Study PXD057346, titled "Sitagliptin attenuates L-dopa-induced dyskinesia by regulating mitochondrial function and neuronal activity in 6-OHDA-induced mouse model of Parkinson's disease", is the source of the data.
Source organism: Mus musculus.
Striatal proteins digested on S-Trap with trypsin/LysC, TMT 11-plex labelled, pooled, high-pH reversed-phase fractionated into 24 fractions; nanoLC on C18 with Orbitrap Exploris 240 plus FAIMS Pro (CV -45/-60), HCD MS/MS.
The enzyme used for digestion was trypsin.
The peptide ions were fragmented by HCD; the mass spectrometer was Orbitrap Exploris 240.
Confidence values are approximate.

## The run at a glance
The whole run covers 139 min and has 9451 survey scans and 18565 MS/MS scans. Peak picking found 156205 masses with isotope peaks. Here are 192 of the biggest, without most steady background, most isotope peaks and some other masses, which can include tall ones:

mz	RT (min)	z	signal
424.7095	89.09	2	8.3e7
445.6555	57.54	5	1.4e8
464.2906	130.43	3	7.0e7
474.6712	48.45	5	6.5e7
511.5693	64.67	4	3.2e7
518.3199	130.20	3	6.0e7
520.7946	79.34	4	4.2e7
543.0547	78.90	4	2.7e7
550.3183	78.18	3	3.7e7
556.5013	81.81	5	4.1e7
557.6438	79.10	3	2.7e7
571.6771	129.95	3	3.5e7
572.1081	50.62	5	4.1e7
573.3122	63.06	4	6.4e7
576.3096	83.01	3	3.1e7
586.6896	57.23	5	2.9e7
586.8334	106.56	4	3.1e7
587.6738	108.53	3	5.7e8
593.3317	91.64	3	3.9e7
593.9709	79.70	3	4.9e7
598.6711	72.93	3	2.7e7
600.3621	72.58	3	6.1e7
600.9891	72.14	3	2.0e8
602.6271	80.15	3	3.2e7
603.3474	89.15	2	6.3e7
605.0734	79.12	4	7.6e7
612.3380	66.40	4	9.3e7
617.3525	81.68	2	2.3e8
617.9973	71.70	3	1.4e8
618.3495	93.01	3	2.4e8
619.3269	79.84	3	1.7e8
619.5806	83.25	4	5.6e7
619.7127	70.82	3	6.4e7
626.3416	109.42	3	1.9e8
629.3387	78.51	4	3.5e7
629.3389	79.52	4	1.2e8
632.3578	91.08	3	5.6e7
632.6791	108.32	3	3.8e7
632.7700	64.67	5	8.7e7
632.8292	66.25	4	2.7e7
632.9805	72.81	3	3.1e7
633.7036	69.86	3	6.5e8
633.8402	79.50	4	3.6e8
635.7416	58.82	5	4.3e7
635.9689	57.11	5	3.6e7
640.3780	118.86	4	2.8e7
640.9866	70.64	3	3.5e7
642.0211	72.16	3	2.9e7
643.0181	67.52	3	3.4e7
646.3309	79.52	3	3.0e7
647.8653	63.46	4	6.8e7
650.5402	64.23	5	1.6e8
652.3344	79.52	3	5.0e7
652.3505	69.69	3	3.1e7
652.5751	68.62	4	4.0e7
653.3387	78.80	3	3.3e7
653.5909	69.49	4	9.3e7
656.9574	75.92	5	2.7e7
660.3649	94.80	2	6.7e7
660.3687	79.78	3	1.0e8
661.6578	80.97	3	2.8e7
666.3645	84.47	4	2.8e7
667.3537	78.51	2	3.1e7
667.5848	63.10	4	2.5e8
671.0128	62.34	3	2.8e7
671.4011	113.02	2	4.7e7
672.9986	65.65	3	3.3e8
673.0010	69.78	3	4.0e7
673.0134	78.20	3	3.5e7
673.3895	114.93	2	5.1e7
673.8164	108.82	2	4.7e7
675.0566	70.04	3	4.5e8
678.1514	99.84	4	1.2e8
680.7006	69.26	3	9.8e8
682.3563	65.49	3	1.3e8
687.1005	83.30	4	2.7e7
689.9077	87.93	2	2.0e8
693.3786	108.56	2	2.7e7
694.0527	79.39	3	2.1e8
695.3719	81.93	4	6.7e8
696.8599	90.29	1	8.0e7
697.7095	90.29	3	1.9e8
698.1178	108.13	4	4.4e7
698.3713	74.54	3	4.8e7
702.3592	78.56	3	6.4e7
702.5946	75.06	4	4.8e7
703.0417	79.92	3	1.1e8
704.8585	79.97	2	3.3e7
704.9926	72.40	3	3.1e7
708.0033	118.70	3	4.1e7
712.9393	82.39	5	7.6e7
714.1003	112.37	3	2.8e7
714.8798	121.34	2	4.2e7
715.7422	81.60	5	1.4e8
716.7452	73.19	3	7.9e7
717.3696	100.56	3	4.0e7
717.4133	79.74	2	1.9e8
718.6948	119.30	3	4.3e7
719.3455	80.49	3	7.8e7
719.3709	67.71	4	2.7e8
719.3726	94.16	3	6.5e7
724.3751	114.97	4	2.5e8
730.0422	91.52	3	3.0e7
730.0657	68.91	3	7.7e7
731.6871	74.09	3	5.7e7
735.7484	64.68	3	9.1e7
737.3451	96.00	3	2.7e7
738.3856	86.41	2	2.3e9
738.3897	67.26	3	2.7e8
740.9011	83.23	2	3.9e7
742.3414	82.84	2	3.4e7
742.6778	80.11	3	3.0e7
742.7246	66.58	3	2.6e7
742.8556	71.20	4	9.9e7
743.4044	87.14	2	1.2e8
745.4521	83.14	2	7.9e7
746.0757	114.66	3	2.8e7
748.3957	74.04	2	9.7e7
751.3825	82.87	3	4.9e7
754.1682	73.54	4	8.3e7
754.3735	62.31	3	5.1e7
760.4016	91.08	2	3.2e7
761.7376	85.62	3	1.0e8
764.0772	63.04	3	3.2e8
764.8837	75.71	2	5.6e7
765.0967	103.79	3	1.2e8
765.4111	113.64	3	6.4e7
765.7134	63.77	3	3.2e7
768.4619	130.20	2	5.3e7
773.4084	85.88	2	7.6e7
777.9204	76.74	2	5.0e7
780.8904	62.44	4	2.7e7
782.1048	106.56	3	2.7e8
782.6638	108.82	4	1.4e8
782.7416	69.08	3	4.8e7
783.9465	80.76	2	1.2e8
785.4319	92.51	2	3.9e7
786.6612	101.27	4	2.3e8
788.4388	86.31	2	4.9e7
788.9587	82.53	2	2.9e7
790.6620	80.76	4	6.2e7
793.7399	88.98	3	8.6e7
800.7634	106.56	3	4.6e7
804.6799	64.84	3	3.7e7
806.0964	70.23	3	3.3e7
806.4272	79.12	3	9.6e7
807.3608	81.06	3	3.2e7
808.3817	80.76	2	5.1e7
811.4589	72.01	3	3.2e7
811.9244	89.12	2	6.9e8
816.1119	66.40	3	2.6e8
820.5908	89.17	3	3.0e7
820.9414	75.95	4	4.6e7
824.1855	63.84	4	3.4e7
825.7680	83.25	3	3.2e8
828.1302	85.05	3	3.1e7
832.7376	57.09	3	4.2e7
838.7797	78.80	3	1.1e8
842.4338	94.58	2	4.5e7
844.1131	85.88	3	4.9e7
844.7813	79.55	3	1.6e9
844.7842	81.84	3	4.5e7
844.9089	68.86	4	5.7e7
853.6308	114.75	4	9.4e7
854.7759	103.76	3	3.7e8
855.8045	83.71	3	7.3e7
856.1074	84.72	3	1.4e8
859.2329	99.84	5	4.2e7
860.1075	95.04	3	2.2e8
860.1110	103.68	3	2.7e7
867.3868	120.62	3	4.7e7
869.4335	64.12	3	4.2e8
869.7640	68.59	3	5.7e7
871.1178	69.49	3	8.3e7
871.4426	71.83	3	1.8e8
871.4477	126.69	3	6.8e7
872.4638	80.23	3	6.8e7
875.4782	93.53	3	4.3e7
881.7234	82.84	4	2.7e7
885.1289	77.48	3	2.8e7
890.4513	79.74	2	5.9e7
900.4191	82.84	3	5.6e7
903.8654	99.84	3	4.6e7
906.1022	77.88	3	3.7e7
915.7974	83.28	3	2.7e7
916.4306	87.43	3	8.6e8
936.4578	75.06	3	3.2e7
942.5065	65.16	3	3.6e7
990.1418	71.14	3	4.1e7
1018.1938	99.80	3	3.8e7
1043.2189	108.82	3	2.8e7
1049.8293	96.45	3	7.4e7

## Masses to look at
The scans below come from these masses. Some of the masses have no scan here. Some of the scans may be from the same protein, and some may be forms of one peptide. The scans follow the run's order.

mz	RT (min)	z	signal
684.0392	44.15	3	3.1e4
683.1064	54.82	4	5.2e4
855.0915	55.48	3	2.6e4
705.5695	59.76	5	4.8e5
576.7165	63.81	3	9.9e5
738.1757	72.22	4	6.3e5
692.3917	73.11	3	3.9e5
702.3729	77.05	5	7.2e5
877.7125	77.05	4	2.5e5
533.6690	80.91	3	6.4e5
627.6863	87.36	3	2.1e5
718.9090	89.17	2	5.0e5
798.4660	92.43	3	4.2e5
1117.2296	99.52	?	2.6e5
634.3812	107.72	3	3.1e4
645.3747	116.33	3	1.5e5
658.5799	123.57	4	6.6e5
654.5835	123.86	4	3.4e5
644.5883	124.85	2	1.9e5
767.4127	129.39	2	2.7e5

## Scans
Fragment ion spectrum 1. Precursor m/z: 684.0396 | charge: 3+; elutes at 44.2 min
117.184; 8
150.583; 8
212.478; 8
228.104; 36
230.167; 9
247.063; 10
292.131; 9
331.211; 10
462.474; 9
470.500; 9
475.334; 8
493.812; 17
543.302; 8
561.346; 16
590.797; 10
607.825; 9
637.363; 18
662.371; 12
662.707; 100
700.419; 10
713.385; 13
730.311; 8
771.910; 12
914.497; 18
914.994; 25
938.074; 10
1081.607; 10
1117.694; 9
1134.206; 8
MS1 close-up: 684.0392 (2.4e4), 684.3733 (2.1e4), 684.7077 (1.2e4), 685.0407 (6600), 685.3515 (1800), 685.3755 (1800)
Putative peptide: (+229.16)-TIAM(+15.99)DGTEGLVRGQK(+229.16) (prob. 0.90)
Peak assignments:
y3 +GQK(+229.16): 561.346
y7 2+: 493.812
y10 2+ +GTE: 637.363
b1 +(+229.16)-T: 331.211
b4 +IAM(+15.99): 662.371
y4-NH3: 700.419
parent-CH4SO 3+: 662.707
whole tag: 230.167

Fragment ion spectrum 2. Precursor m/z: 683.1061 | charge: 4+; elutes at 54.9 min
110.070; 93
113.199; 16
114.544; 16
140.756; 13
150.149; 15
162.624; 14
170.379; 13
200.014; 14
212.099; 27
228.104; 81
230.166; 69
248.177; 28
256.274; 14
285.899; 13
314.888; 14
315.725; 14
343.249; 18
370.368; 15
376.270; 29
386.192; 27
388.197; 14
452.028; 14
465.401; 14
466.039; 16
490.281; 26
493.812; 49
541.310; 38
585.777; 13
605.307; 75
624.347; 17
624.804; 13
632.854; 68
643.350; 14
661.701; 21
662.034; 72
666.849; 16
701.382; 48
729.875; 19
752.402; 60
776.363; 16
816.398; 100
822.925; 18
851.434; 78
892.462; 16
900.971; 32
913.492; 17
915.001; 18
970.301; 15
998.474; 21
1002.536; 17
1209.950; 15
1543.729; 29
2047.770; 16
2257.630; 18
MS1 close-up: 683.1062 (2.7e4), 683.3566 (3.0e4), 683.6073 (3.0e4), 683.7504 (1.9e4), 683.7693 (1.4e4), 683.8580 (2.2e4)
Putative peptide: (+229.16)-IM(+15.99)DPNIVGNEHYDVARGVQK(+229.16) (prob. 0.99)
Peak assignments:
y1 +K(+229.16): 376.270
y7 2+: 493.812
y9 2+ +YD: 632.854
y10 2+ +H: 701.382
y12 2+ +NE: 822.925
y13 2+ +G: 851.434
y14 2+ +V: 900.971
b1 +(+229.16)-I: 343.249
b2 +M(+15.99): 490.281
b3 +D: 605.307
b5 +PN: 816.398
y9-NH3 2+: 624.347
y14-NH3 2+: 892.462
b3-CH4SO: 541.310
b5-CH4SO: 752.402
int PN: 212.099
immonium H: 110.070
whole tag: 230.166

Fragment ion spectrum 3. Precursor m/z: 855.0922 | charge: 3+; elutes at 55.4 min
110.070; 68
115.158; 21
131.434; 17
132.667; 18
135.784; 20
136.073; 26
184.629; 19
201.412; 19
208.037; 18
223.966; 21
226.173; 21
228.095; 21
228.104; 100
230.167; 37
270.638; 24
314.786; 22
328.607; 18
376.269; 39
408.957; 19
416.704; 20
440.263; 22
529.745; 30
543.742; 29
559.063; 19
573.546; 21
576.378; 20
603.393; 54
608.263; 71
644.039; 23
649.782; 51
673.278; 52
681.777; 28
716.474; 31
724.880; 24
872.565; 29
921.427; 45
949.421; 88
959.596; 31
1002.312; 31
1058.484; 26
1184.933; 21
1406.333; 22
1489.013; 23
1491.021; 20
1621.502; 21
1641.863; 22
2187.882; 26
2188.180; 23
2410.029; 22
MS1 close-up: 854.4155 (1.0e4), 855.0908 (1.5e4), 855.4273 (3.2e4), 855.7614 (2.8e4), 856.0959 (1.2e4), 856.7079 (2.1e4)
Putative peptide: TREGNDLYHEM(+15.99)IESGVINLK(+229.16) (prob. 0.90)
Peak assignments:
y1 +K(+229.16): 376.269
y3 +NL: 603.393
y4 +I: 716.474
y6 +GV: 872.565
y7 +S: 959.596
b6: 673.278
b8 +LY: 949.421
b9 2+ +H: 543.742
b10 2+ +E: 608.263
b11 2+ +M(+15.99): 681.777
a8: 921.427
immonium H: 110.070
immonium Y: 136.073
whole tag: 230.167

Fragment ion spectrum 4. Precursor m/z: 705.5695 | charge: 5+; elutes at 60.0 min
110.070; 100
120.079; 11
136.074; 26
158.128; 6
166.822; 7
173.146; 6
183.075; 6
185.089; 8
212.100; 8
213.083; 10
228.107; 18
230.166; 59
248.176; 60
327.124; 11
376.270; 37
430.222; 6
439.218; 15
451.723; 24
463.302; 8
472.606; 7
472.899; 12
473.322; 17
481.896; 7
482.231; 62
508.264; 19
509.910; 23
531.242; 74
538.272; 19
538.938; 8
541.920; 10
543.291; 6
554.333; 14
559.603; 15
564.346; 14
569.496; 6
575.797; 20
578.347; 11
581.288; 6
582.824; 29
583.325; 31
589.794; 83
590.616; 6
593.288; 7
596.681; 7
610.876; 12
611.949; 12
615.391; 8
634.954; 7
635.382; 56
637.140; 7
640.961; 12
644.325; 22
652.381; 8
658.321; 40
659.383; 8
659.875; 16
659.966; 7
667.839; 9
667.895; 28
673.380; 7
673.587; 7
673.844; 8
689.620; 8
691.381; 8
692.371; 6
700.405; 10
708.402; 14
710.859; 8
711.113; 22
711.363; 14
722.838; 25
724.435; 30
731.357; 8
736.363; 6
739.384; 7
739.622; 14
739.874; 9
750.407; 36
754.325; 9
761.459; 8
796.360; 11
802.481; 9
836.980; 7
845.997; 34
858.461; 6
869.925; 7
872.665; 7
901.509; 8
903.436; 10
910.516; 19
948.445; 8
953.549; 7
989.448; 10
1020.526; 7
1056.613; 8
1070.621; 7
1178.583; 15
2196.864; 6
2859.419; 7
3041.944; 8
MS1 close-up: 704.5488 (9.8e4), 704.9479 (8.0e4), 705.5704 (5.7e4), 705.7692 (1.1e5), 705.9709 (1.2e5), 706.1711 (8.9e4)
Putative peptide: (+229.16)-TREGNDLYHEM(+15.99)IESGVINLK(+229.16)DATSK(+229.16) (prob. 0.99)
Peak assignments:
y1 +K(+229.16): 376.270
y2 +S: 463.302
y3 +T: 564.346
y4 +A: 635.382
y5 +D: 750.407
y6 2+ +K(+229.16): 554.333
y7 2+ +L: 610.876
y8 2+ +N: 667.895
y9 2+ +I: 724.435
y11 2+ +GV: 802.481
y12 2+ +S: 845.997
y13 2+ +E: 910.516
b6 2+: 451.723
b7 2+ +L: 508.264
b8 +Y: 1178.583
b8 2+: 589.794
b9 2+ +H: 658.321
b9 3+: 439.218
b10 2+ +E: 722.838
b10 3+: 482.231
b11 2+ +M(+15.99): 796.360
b11 3+: 531.242
b13 3+ +IE: 611.949
b14 3+ +S: 640.961
b15 2+ +G: 989.448
b15 3+: 659.966
y8-NH3 2+: 659.383
y13-H2O 2+: 901.509
int NLK(+229.16)D: 700.405
immonium H: 110.070
immonium Y: 136.074
whole tag: 230.166

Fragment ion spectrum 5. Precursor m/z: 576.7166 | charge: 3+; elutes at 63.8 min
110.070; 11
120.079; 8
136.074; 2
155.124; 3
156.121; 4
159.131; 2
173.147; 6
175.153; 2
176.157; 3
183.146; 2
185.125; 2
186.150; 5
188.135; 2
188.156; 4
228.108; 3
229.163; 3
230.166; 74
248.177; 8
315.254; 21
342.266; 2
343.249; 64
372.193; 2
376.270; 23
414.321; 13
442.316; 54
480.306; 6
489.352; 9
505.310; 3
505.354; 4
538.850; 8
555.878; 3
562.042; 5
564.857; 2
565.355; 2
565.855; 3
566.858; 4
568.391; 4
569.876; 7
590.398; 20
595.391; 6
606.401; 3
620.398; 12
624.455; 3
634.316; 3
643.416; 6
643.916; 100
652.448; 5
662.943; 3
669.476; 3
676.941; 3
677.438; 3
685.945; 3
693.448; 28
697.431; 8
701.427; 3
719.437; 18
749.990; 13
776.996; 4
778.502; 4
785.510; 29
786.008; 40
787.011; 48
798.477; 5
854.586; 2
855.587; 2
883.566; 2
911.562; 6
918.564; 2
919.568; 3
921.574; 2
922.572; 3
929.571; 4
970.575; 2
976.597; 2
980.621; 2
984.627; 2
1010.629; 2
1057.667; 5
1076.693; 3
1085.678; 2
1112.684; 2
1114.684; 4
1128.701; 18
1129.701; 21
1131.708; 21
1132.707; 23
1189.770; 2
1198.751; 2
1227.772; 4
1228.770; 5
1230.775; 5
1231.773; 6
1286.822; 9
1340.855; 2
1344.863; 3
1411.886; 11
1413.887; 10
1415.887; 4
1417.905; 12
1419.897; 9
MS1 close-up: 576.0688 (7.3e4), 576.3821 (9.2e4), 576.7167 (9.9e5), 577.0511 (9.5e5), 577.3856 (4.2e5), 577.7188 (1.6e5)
Putative peptide: (+229.16)-LVPLK(+229.16)ETIK(+229.16) (prob. 0.99)
Peak assignments:
y1 +K(+229.16): 376.270
y2 +I: 489.352
y3 +T: 590.398
y4 +E: 719.437
y5 +K(+229.16): 1076.693
y5 2+: 538.850
y6 +L: 1189.770
y6 2+: 595.391
y7 +P: 1286.822
y7 2+: 643.916
y8 2+ +V: 693.448
b1 +(+229.16)-L: 343.249
b2 +V: 442.316
b4 +PL: 652.448
b5 2+ +K(+229.16): 505.354
b6 2+ +E: 569.876
b7 2+ +T: 620.398
b8 2+ +I: 676.941
y4-H2O: 701.427
a1: 315.254
a2: 414.321
a4: 624.455
int PLK(+229.16): 568.391
int PLK(+229.16)E: 697.431
int PLK(+229.16)ET: 798.477
int PLK(+229.16)ETI: 911.562
whole tag: 230.166
b8 2+ isotope: 677.438

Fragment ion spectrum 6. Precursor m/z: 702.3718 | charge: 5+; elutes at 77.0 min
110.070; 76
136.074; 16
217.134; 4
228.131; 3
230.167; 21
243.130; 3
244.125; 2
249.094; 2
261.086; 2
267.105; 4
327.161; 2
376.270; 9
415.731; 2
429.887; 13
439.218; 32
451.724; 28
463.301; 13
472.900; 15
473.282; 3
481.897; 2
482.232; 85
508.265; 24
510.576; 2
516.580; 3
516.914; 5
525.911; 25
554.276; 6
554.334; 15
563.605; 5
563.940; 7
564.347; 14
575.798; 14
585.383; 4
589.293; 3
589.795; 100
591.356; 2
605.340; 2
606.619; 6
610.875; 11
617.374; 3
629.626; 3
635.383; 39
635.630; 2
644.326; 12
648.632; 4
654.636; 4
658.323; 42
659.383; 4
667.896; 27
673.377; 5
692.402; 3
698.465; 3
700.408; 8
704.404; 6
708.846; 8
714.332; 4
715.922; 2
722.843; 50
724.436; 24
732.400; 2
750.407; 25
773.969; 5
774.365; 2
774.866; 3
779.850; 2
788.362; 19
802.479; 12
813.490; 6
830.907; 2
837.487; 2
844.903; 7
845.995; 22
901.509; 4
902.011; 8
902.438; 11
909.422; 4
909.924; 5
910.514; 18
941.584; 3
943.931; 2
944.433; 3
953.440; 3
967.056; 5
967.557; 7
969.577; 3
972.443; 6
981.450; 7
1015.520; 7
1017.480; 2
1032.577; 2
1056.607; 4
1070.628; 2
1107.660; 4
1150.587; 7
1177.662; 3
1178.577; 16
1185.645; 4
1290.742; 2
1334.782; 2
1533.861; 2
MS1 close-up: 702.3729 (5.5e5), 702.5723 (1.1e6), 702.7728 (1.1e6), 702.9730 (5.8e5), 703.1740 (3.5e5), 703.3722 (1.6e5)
Compared with scan 4, the neutral mass is about 15.99 Da lighter. Shared peaks include scan 4's y5, y6 2+, y7 2+, y8 2+, y9 2+, y11 2+, y12 2+ and y13 2+. Moved by the same mass, divided by the ion's charge: scan 4's b11 2+ to 788.362, b11 3+ to 525.911, b13 3+ to 606.619, b14 3+ to 635.630, b15 2+ to 981.450.
Putative peptide: (+229.16)-TREGNDLYHEMIESGVINLK(+229.16)DATSK(+229.16) (prob. 0.99)
Peak assignments:
y1 +K(+229.16): 376.270
y2 +S: 463.301
y3 +T: 564.347
y4 +A: 635.383
y5 +D: 750.407
y6 +K(+229.16): 1107.660
y6 2+: 554.334
y7 2+ +L: 610.875
y8 +N: 1334.782
y8 2+: 667.896
y9 2+ +I: 724.436
y10 2+ +V: 773.969
y11 2+ +G: 802.479
y12 2+ +S: 845.995
y13 2+ +E: 910.514
y14 2+ +I: 967.056
y15 2+ +M: 1032.577
b4: 673.377
b6 +ND: 902.438
b6 2+: 451.724
b7 +L: 1015.520
b7 2+: 508.265
b8 +Y: 1178.577
b8 2+: 589.795
b9 2+ +H: 658.323
b9 3+: 439.218
b10 2+ +E: 722.843
b10 3+: 482.232
b11 2+ +M: 788.362
b11 3+: 525.911
b12 2+ +I: 844.903
b12 3+: 563.605
b13 2+ +E: 909.422
b13 3+: 606.619
b14 3+ +S: 635.630
b15 2+ +G: 981.450
b15 3+: 654.636
y4-H2O: 617.374
y5-H2O: 732.400
y8-NH3 2+: 659.383
y9-NH3 2+: 715.922
y12-NH3 2+: 837.487
y13-H2O 2+: 901.509
y13-NH3 2+: 902.011
b10-NH3 2+: 714.332
b11-NH3 2+: 779.850
b14-H2O 2+: 943.931
b14-NH3 2+: 944.433
b15-H2O 2+: 972.443
a8: 1150.587
int IN: 228.131
int IE: 243.130
int SGV: 244.125
int HE-H2O: 249.094
int EM: 261.086
int HE: 267.105
int K(+229.16)D: 473.282
int NLK(+229.16): 585.383
int INLK(+229.16): 698.465
int NLK(+229.16)D: 700.408
immonium H: 110.070
immonium Y: 136.074
whole tag: 230.167
b12 3+ isotope: 563.940
b13 2+ isotope: 909.924
y14 2+ isotope: 967.557

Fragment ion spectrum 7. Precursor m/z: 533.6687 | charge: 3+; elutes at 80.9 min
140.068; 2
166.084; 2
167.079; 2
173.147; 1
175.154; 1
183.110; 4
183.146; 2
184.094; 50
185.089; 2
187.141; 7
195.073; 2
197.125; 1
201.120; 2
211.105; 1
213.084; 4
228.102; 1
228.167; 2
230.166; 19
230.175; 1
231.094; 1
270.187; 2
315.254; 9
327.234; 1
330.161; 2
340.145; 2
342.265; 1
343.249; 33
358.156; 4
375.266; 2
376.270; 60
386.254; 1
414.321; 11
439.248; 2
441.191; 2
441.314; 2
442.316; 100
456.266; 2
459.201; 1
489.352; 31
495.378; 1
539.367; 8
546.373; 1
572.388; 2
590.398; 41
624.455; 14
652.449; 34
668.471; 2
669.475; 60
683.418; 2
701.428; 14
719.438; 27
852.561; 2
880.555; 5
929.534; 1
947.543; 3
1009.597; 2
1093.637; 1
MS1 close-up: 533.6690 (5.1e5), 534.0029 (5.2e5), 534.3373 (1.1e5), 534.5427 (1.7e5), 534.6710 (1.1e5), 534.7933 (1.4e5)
Against scan 5, this peptide measures about 129.14 Da lighter. Recurring here: scan 5's b1, b2, b4, y1, y2, y3 and y4. Moved by the same mass: scan 5's y5 to 947.543.
Putative peptide: (+229.16)-LVPLK(+100.02)ETIK(+229.16) (prob. 0.90)
Peak assignments:
y1 +K(+229.16): 376.270
y2 +I: 489.352
y3 +T: 590.398
y4 +E: 719.438
y5 +K(+100.02): 947.543
b1 +(+229.16)-L: 343.249
b2 +V: 442.316
b3 +P: 539.367
b4 +L: 652.449
b5 +K(+100.02): 880.555
b6 +E: 1009.597
y3-H2O: 572.388
y4-H2O: 701.428
y5-H2O: 929.534
a1: 315.254
a2: 414.321
a4: 624.455
a5: 852.561
int VP: 197.125
int ET-H2O: 213.084
int ET: 231.094
int K(+100.02)E-CO: 330.161
int K(+100.02)E-H2O: 340.145
int K(+100.02)E: 358.156
int PLK(+100.02): 439.248
int K(+100.02)ET-H2O: 441.191
int K(+100.02)ET: 459.201
whole tag: 230.166

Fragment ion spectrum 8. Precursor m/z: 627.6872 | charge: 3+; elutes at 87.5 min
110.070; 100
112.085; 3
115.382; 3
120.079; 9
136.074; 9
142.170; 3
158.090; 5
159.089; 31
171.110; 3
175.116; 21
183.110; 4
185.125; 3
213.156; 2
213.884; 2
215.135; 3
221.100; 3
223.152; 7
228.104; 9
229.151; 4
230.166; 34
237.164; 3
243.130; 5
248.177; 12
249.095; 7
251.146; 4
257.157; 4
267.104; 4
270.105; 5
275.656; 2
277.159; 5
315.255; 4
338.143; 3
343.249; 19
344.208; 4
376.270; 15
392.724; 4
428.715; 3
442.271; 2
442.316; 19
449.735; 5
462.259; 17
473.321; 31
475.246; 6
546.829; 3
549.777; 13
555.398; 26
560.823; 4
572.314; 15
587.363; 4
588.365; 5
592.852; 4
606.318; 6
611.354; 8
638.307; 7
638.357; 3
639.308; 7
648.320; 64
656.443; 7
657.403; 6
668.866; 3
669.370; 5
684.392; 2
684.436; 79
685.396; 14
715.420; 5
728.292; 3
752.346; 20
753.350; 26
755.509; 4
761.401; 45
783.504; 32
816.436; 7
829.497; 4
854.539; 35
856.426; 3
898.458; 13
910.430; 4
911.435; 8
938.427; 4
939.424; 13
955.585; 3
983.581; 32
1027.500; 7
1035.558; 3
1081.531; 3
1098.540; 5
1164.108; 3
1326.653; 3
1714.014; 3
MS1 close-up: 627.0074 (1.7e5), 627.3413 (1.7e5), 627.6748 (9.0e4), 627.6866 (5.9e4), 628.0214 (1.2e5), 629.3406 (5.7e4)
Putative peptide: (+229.16)-LVLEVAQ(+0.98)HLGESTVR (prob. 0.99)
Peak assignments:
y1 +R: 175.116
y4 +STV: 462.259
y6 +GE: 648.320
y7 +L: 761.401
y8 +H: 898.458
y8 2+: 449.735
y9 +Q(+0.98): 1027.500
y10 +A: 1098.540
y10 2+: 549.777
y12 +EV: 1326.653
b1 +(+229.16)-L: 343.249
b2 +V: 442.316
b3 +L: 555.398
b4 +E: 684.436
b5 +V: 783.504
b6 +A: 854.539
b7 +Q(+0.98): 983.581
b8 2+ +H: 560.823
y1-NH3: 158.090
y2-NH3: 257.157
a1: 315.255
a4: 656.443
a5: 755.509
a7: 955.585
int VA: 171.110
int VL: 213.156
int LE-CO: 215.135
int HL-CO: 223.152
int LE: 243.130
int HL: 251.146
int Q(+0.98)H: 267.104
int AQ(+0.98)H: 338.143
immonium H: 110.070
immonium R-NH3: 112.085
whole tag: 230.166

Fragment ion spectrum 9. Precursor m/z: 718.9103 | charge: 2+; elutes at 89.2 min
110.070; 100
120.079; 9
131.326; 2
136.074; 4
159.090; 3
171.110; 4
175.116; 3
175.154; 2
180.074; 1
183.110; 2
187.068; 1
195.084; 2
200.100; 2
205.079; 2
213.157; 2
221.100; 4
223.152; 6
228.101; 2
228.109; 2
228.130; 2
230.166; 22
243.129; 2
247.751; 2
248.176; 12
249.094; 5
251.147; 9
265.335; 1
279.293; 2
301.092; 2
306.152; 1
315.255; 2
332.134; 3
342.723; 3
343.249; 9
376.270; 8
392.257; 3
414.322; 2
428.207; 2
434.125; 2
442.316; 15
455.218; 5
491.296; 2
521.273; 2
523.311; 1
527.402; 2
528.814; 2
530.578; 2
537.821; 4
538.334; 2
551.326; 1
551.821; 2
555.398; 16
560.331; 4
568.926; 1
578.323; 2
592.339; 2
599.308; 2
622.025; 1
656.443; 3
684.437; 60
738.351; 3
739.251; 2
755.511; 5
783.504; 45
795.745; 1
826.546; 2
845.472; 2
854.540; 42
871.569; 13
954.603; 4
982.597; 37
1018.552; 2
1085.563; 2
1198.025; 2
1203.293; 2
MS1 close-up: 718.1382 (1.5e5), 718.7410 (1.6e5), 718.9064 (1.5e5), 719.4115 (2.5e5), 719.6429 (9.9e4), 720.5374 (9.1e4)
Compared with scan 8, the neutral mass is about 444.23 Da lighter. Shared peaks include that scan's b1, b2, b3, b4, b5 and b6.
Putative peptide: (+229.16)-LVLEVAQHLGE (prob. 0.99)
Peak assignments:
y2 +GE: 205.079
y4 +HL: 455.218
b1 +(+229.16)-L: 343.249
b2 +V: 442.316
b3 +L: 555.398
b4 +E: 684.437
b5 +V: 783.504
b6 +A: 854.540
b7 +Q: 982.597
b8 2+ +H: 560.331
y2-H2O: 187.068
b8-H2O 2+: 551.326
b8-NH3 2+: 551.821
a1: 315.255
a2: 414.322
a3: 527.402
a4: 656.443
a5: 755.511
a6: 826.546
a7: 954.603
int VA: 171.110
int AQ: 200.100
int VL: 213.157
int HL-CO: 223.152
int LE: 243.129
int HL: 251.147
int EVAQ: 428.207
immonium H: 110.070
whole tag: 230.166

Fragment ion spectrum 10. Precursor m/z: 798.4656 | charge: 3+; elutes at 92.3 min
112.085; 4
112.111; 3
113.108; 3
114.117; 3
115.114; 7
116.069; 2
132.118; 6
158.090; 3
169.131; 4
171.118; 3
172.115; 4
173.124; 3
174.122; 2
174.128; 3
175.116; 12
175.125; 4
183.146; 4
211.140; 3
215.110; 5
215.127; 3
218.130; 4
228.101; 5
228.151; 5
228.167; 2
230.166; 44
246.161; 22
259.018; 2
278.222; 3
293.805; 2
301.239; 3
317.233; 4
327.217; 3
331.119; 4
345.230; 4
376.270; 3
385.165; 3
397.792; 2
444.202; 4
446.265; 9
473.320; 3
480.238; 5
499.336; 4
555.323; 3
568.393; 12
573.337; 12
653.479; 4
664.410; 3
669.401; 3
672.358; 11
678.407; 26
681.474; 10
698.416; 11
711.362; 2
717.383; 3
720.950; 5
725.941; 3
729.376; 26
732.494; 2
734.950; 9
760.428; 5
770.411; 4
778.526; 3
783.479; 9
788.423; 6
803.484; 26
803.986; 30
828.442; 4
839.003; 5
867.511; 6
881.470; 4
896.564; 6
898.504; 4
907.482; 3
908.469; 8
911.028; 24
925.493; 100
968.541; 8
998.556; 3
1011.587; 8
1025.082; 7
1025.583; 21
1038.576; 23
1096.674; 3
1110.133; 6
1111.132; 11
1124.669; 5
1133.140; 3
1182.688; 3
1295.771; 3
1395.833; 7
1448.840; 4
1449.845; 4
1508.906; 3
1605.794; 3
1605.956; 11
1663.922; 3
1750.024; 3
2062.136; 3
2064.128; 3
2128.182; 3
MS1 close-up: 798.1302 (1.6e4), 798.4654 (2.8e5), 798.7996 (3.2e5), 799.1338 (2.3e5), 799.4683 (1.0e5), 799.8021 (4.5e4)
Putative peptide: unassigned

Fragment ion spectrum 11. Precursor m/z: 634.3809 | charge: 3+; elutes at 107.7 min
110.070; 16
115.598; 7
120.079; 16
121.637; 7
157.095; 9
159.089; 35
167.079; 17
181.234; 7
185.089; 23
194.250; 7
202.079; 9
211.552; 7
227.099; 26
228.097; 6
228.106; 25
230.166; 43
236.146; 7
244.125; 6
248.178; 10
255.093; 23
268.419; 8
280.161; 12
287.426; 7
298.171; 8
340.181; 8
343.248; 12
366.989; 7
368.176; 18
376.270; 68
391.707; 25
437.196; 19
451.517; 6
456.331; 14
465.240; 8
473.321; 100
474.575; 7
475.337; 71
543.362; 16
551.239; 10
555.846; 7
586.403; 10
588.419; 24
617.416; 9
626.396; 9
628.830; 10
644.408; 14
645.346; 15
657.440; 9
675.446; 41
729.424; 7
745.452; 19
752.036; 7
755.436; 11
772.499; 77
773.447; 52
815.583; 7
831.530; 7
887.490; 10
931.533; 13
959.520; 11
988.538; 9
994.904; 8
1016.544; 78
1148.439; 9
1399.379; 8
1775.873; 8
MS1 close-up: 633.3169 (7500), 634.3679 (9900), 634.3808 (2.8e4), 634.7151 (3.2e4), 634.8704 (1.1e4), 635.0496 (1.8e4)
Putative peptide: (+229.16)-LLSTEWGLPSIVK(+229.16) (prob. 0.99)
Peak assignments:
y1 +K(+229.16): 376.270
y2 +V: 475.337
y3 +I: 588.419
y4 +S: 675.446
y5 +P: 772.499
b1 +(+229.16)-L: 343.248
b2 +L: 456.331
b3 +S: 543.362
b4 +T: 644.408
b5 +E: 773.447
b6 +W: 959.520
b7 +G: 1016.544
y4-H2O: 657.440
b4-H2O: 626.396
b5-H2O: 755.436
a5: 745.452
a6: 931.533
int PS-CO: 157.095
int PS-H2O: 167.079
int PS: 185.089
int LPS-H2O: 280.161
int LPS: 298.171
immonium W: 159.089
whole tag: 230.166

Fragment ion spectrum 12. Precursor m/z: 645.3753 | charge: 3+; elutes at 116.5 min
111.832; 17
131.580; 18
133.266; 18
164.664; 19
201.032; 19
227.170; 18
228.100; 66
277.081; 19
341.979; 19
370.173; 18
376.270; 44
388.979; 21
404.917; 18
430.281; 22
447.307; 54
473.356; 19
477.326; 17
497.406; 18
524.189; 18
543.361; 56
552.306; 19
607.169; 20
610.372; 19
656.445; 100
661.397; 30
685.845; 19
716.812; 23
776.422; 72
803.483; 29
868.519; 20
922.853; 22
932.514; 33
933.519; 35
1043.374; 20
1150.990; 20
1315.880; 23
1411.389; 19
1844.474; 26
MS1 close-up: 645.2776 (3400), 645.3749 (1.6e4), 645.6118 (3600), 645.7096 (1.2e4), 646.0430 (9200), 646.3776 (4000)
Putative peptide: (+229.16)-TVLIM(+15.99)ELIN(+0.98)N(+0.98)VAK(+229.16) (prob. 0.98)
Peak assignments:
y1 +K(+229.16): 376.270
y2 +A: 447.307
y4 +N(+0.98)V: 661.397
y5 +N(+0.98): 776.422
b2 +(+229.16)-TV: 430.281
b3 +L: 543.361
b4 +I: 656.445
b5 +M(+15.99): 803.483
b6 +E: 932.514
b6-CH4SO: 868.519
int LI: 227.170
int M(+15.99)E: 277.081
b6 isotope: 933.519

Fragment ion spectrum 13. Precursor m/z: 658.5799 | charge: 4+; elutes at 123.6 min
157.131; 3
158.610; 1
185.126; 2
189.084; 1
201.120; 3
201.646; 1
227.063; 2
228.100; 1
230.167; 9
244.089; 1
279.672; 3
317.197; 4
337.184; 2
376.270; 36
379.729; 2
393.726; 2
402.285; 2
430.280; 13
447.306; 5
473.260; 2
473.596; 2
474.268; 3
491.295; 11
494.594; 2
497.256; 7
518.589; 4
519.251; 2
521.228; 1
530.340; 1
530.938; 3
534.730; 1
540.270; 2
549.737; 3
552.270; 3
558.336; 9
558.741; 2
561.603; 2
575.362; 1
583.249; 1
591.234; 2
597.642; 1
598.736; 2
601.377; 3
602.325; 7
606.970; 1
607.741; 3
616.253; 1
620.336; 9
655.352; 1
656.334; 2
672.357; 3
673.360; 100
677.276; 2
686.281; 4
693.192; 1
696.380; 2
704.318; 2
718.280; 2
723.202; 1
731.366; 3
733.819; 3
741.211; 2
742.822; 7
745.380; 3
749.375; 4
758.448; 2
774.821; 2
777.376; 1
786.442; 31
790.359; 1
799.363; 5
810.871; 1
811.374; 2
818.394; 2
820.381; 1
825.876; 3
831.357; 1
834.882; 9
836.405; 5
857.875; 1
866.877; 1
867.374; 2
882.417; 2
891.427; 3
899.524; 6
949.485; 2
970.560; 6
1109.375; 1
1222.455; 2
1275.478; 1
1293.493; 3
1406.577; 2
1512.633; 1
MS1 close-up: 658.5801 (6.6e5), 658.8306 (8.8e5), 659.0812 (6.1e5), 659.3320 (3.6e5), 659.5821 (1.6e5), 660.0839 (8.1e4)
Putative peptide: (+229.16)-SLQDIIAILGM(+15.99)DELSEEDK(+229.16), carrying a calcium ion in place of two protons (+37.947 Da) at an undetermined site (prob. 0.90)
Peak assignments:
y1 +K(+229.16): 376.270
y2 +D: 491.295
y3 +E: 620.336
y4 +E: 749.375
y5 +S: 836.405
y6 +L: 949.485
y7 2+ +E(+37.95): 558.741
y8 2+ +D: 616.253
y10 2+ +GM(+15.99): 718.280
y11 2+ +L: 774.821
y12 2+ +I: 831.357
y13 2+ +A: 866.877
b1 +(+229.16)-S: 317.197
b2 +L: 430.280
b3 +Q: 558.336
b4 +D: 673.360
b5 +I: 786.442
b6 +I: 899.524
b7 +A: 970.560
y2-NH3: 474.268
y3-H2O: 602.325
y4-H2O: 731.366
y5-H2O: 818.394
y7-H2O 2+: 549.737
y8-NH3 2+: 607.741
y10-CH4SO 2+: 686.281
y11-CH4SO 2+: 742.822
y12-CH4SO 2+: 799.363
y13-CH4SO 2+: 834.882
y13-H2O 2+: 857.875
b4-H2O: 655.352
b4-NH3: 656.334
a2: 402.285
a3: 530.340
a5: 758.448
int IA-CO: 157.131
int IA: 185.126
int LS: 201.120
int QD: 244.089
whole tag: 230.167
y13 2+ isotope: 867.374

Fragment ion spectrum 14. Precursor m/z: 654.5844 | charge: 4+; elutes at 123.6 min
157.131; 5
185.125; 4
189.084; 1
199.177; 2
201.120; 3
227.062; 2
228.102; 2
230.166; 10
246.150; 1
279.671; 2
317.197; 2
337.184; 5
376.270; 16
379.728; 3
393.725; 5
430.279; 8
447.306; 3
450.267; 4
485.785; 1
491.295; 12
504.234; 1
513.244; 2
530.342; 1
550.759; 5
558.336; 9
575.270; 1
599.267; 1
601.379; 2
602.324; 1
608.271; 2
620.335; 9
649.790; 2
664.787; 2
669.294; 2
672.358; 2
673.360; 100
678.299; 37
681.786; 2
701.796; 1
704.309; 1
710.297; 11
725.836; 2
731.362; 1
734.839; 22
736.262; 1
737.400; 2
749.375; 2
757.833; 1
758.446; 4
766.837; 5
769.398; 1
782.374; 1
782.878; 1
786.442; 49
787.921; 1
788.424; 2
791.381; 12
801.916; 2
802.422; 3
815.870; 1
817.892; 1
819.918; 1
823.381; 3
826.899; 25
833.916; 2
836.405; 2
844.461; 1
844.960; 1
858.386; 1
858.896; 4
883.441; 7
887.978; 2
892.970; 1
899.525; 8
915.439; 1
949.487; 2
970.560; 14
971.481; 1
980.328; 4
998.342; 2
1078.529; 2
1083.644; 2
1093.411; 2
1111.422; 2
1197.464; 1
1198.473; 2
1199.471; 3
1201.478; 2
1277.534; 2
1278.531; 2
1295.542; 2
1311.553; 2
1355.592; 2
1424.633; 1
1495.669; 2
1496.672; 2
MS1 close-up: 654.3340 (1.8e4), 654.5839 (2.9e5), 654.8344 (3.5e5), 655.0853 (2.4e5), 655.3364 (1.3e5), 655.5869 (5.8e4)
Compared with scan 13, this peptide measures about 15.98 Da lighter. The peaks in common include scan 13's b6, b7, y1, y2, y3, y4, y5 and y6. Shifted by that mass, divided by the ion's charge: that scan's y8 2+ to 608.271, y10 2+ to 710.297, y11 2+ to 766.837, y12 2+ to 823.381, y13 2+ to 858.896.
Putative peptide: (+229.16)-SLQDIIAILGM(+15.99)DELSEEDK(+229.16) with a sodium ion in place of a proton (+21.982 Da) (unlocalised) (prob. 0.90)
Peak assignments:
y1 +K(+229.16): 376.270
y2 +D: 491.295
y2 2+: 246.150
y3 +E: 620.335
y4 +E: 749.375
y5 +S: 836.405
y6 +L: 949.487
y7 +E: 1078.529
y8 2+ +D(+21.98): 608.271
y9 2+ +M(+15.99): 681.786
y10 2+ +G: 710.297
y11 2+ +L: 766.837
y12 2+ +I: 823.381
y13 2+ +A: 858.896
y14 2+ +I: 915.439
b1 +(+229.16)-S: 317.197
b2 +L: 430.279
b3 +Q: 558.336
b4 +D: 673.360
b5 +I: 786.442
b6 +I: 899.525
b7 +A: 970.560
b8 +I: 1083.644
y3-H2O: 602.324
y4-H2O: 731.362
y8-H2O 2+: 599.267
y9-CH4SO 2+: 649.790
y10-CH4SO: 1355.592
y10-CH4SO 2+: 678.299
y11-CH4SO 2+: 734.839
y11-H2O 2+: 757.833
y12-CH4SO 2+: 791.381
y13-CH4SO 2+: 826.899
y14-CH4SO 2+: 883.441
a3: 530.342
a5: 758.446
int IA-CO: 157.131
int IA: 185.125
int LS: 201.120
whole tag: 230.166

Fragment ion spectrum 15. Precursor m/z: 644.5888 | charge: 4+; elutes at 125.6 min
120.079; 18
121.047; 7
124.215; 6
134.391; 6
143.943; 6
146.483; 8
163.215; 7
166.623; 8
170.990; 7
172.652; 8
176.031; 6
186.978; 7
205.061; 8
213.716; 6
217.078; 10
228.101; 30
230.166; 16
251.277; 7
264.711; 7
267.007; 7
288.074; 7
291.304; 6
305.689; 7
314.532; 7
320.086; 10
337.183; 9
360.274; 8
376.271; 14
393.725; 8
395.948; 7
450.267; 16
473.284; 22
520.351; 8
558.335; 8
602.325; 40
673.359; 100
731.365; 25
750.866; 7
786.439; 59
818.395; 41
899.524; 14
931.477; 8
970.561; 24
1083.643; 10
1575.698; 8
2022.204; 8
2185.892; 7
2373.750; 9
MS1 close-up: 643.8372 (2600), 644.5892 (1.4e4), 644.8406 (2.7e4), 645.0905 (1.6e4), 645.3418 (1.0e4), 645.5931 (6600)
Against scan 14, this peptide measures about 39.98 Da lighter. The peaks in common include that scan's b3, b4, b5, b6, b7, b8 and y1.
Putative peptide: (+229.16)-SLQDIIAILGM(+15.99)DELSEED(-18.01)K(+229.16) (prob. 0.90)
Peak assignments:
y1 +K(+229.16): 376.271
y2 +D(-18.01): 473.284
y3 +E: 602.325
y4 +E: 731.365
y5 +S: 818.395
y6 +L: 931.477
b3 +(+229.16)-SLQ: 558.335
b4 +D: 673.359
b5 +I: 786.439
b6 +I: 899.524
b7 +A: 970.561
b8 +I: 1083.643
int GM(+15.99): 205.061
int SE: 217.078
int GM(+15.99)D: 320.086
whole tag: 230.166

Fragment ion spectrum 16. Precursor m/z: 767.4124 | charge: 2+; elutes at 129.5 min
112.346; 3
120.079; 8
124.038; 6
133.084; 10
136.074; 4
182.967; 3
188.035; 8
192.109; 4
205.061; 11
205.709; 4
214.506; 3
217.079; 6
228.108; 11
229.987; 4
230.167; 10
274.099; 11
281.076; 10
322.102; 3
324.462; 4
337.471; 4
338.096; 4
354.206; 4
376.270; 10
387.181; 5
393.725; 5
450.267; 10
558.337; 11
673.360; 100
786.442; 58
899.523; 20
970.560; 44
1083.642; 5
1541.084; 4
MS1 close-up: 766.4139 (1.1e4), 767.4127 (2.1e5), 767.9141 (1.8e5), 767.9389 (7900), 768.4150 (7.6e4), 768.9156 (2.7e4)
Relative to scan 15, the neutral mass is about 1041.52 Da lighter. The peaks in common include scan 15's b3, b4, b5, b6, b7 and b8.
Putative peptide: (+229.16)-SLQDIIAILGM(+15.99)D (prob. 0.99)
Peak assignments:
y2 +M(+15.99)D: 281.076
y3 +G: 338.096
b3 +(+229.16)-SLQ: 558.337
b4 +D: 673.360
b5 +I: 786.442
b6 +I: 899.523
b7 +A: 970.560
b8 +I: 1083.642
y2-CH4SO: 217.079
y3-CH4SO: 274.099
y4-CH4SO: 387.181
int GM(+15.99): 205.061
whole tag: 230.167

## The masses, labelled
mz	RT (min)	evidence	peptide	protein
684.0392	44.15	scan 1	(+229.16)-TIAM(+15.99)DGTEGLVRGQK(+229.16)	Atp5f1b
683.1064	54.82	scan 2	(+229.16)-IM(+15.99)DPNIVGNEHYDVARGVQK(+229.16)	Atp5f1b
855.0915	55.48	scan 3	TREGNDLYHEM(+15.99)IESGVINLK(+229.16)	Atp5f1b
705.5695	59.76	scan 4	(+229.16)-TREGNDLYHEM(+15.99)IESGVINLK(+229.16)DATSK(+229.16)	Atp5f1b
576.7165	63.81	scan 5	(+229.16)-LVPLK(+229.16)ETIK(+229.16)	Atp5f1b
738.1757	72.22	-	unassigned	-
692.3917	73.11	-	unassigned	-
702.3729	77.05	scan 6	(+229.16)-TREGNDLYHEMIESGVINLK(+229.16)DATSK(+229.16)	Atp5f1b
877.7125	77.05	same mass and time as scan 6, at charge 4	(+229.16)-TREGNDLYHEMIESGVINLK(+229.16)DATSK(+229.16)	Atp5f1b
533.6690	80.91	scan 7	(+229.16)-LVPLK(+100.02)ETIK(+229.16)	Atp5f1b
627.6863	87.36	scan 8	(+229.16)-LVLEVAQ(+0.98)HLGESTVR	Atp5f1b
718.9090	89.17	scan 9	(+229.16)-LVLEVAQHLGE	Atp5f1b
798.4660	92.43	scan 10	unassigned	-
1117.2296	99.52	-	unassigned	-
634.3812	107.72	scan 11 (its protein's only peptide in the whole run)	(+229.16)-LLSTEWGLPSIVK(+229.16)	Prelid3b (rests on one peptide)
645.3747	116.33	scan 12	(+229.16)-TVLIM(+15.99)ELIN(+0.98)N(+0.98)VAK(+229.16)	Atp5f1b
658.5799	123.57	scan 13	(+229.16)-SLQDIIAILGM(+15.99)DELSEEDK(+229.16) and a calcium ion in place of two protons (+37.947 Da), position not fixed by the fragments	Atp5f1b
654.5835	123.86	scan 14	(+229.16)-SLQDIIAILGM(+15.99)DELSEEDK(+229.16) plus a sodium ion in place of a proton (+21.982 Da), site not determined	Atp5f1b
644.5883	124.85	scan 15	(+229.16)-SLQDIIAILGM(+15.99)DELSEED(-18.01)K(+229.16)	Atp5f1b
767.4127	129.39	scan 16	(+229.16)-SLQDIIAILGM(+15.99)D	Atp5f1b

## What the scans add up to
- Scans 1, 2, 3, 4, 5, 6, 7, 8, 9, 12, 13, 14, 15 and 16: 10 peptides of ATP synthase F(1) complex catalytic subunit beta, mitochondrial (Atp5f1b, P56480). These scans cover residues 95-124, 213-225, 240-264, 407-426, 433-451 and 481-489 of its 529 residues.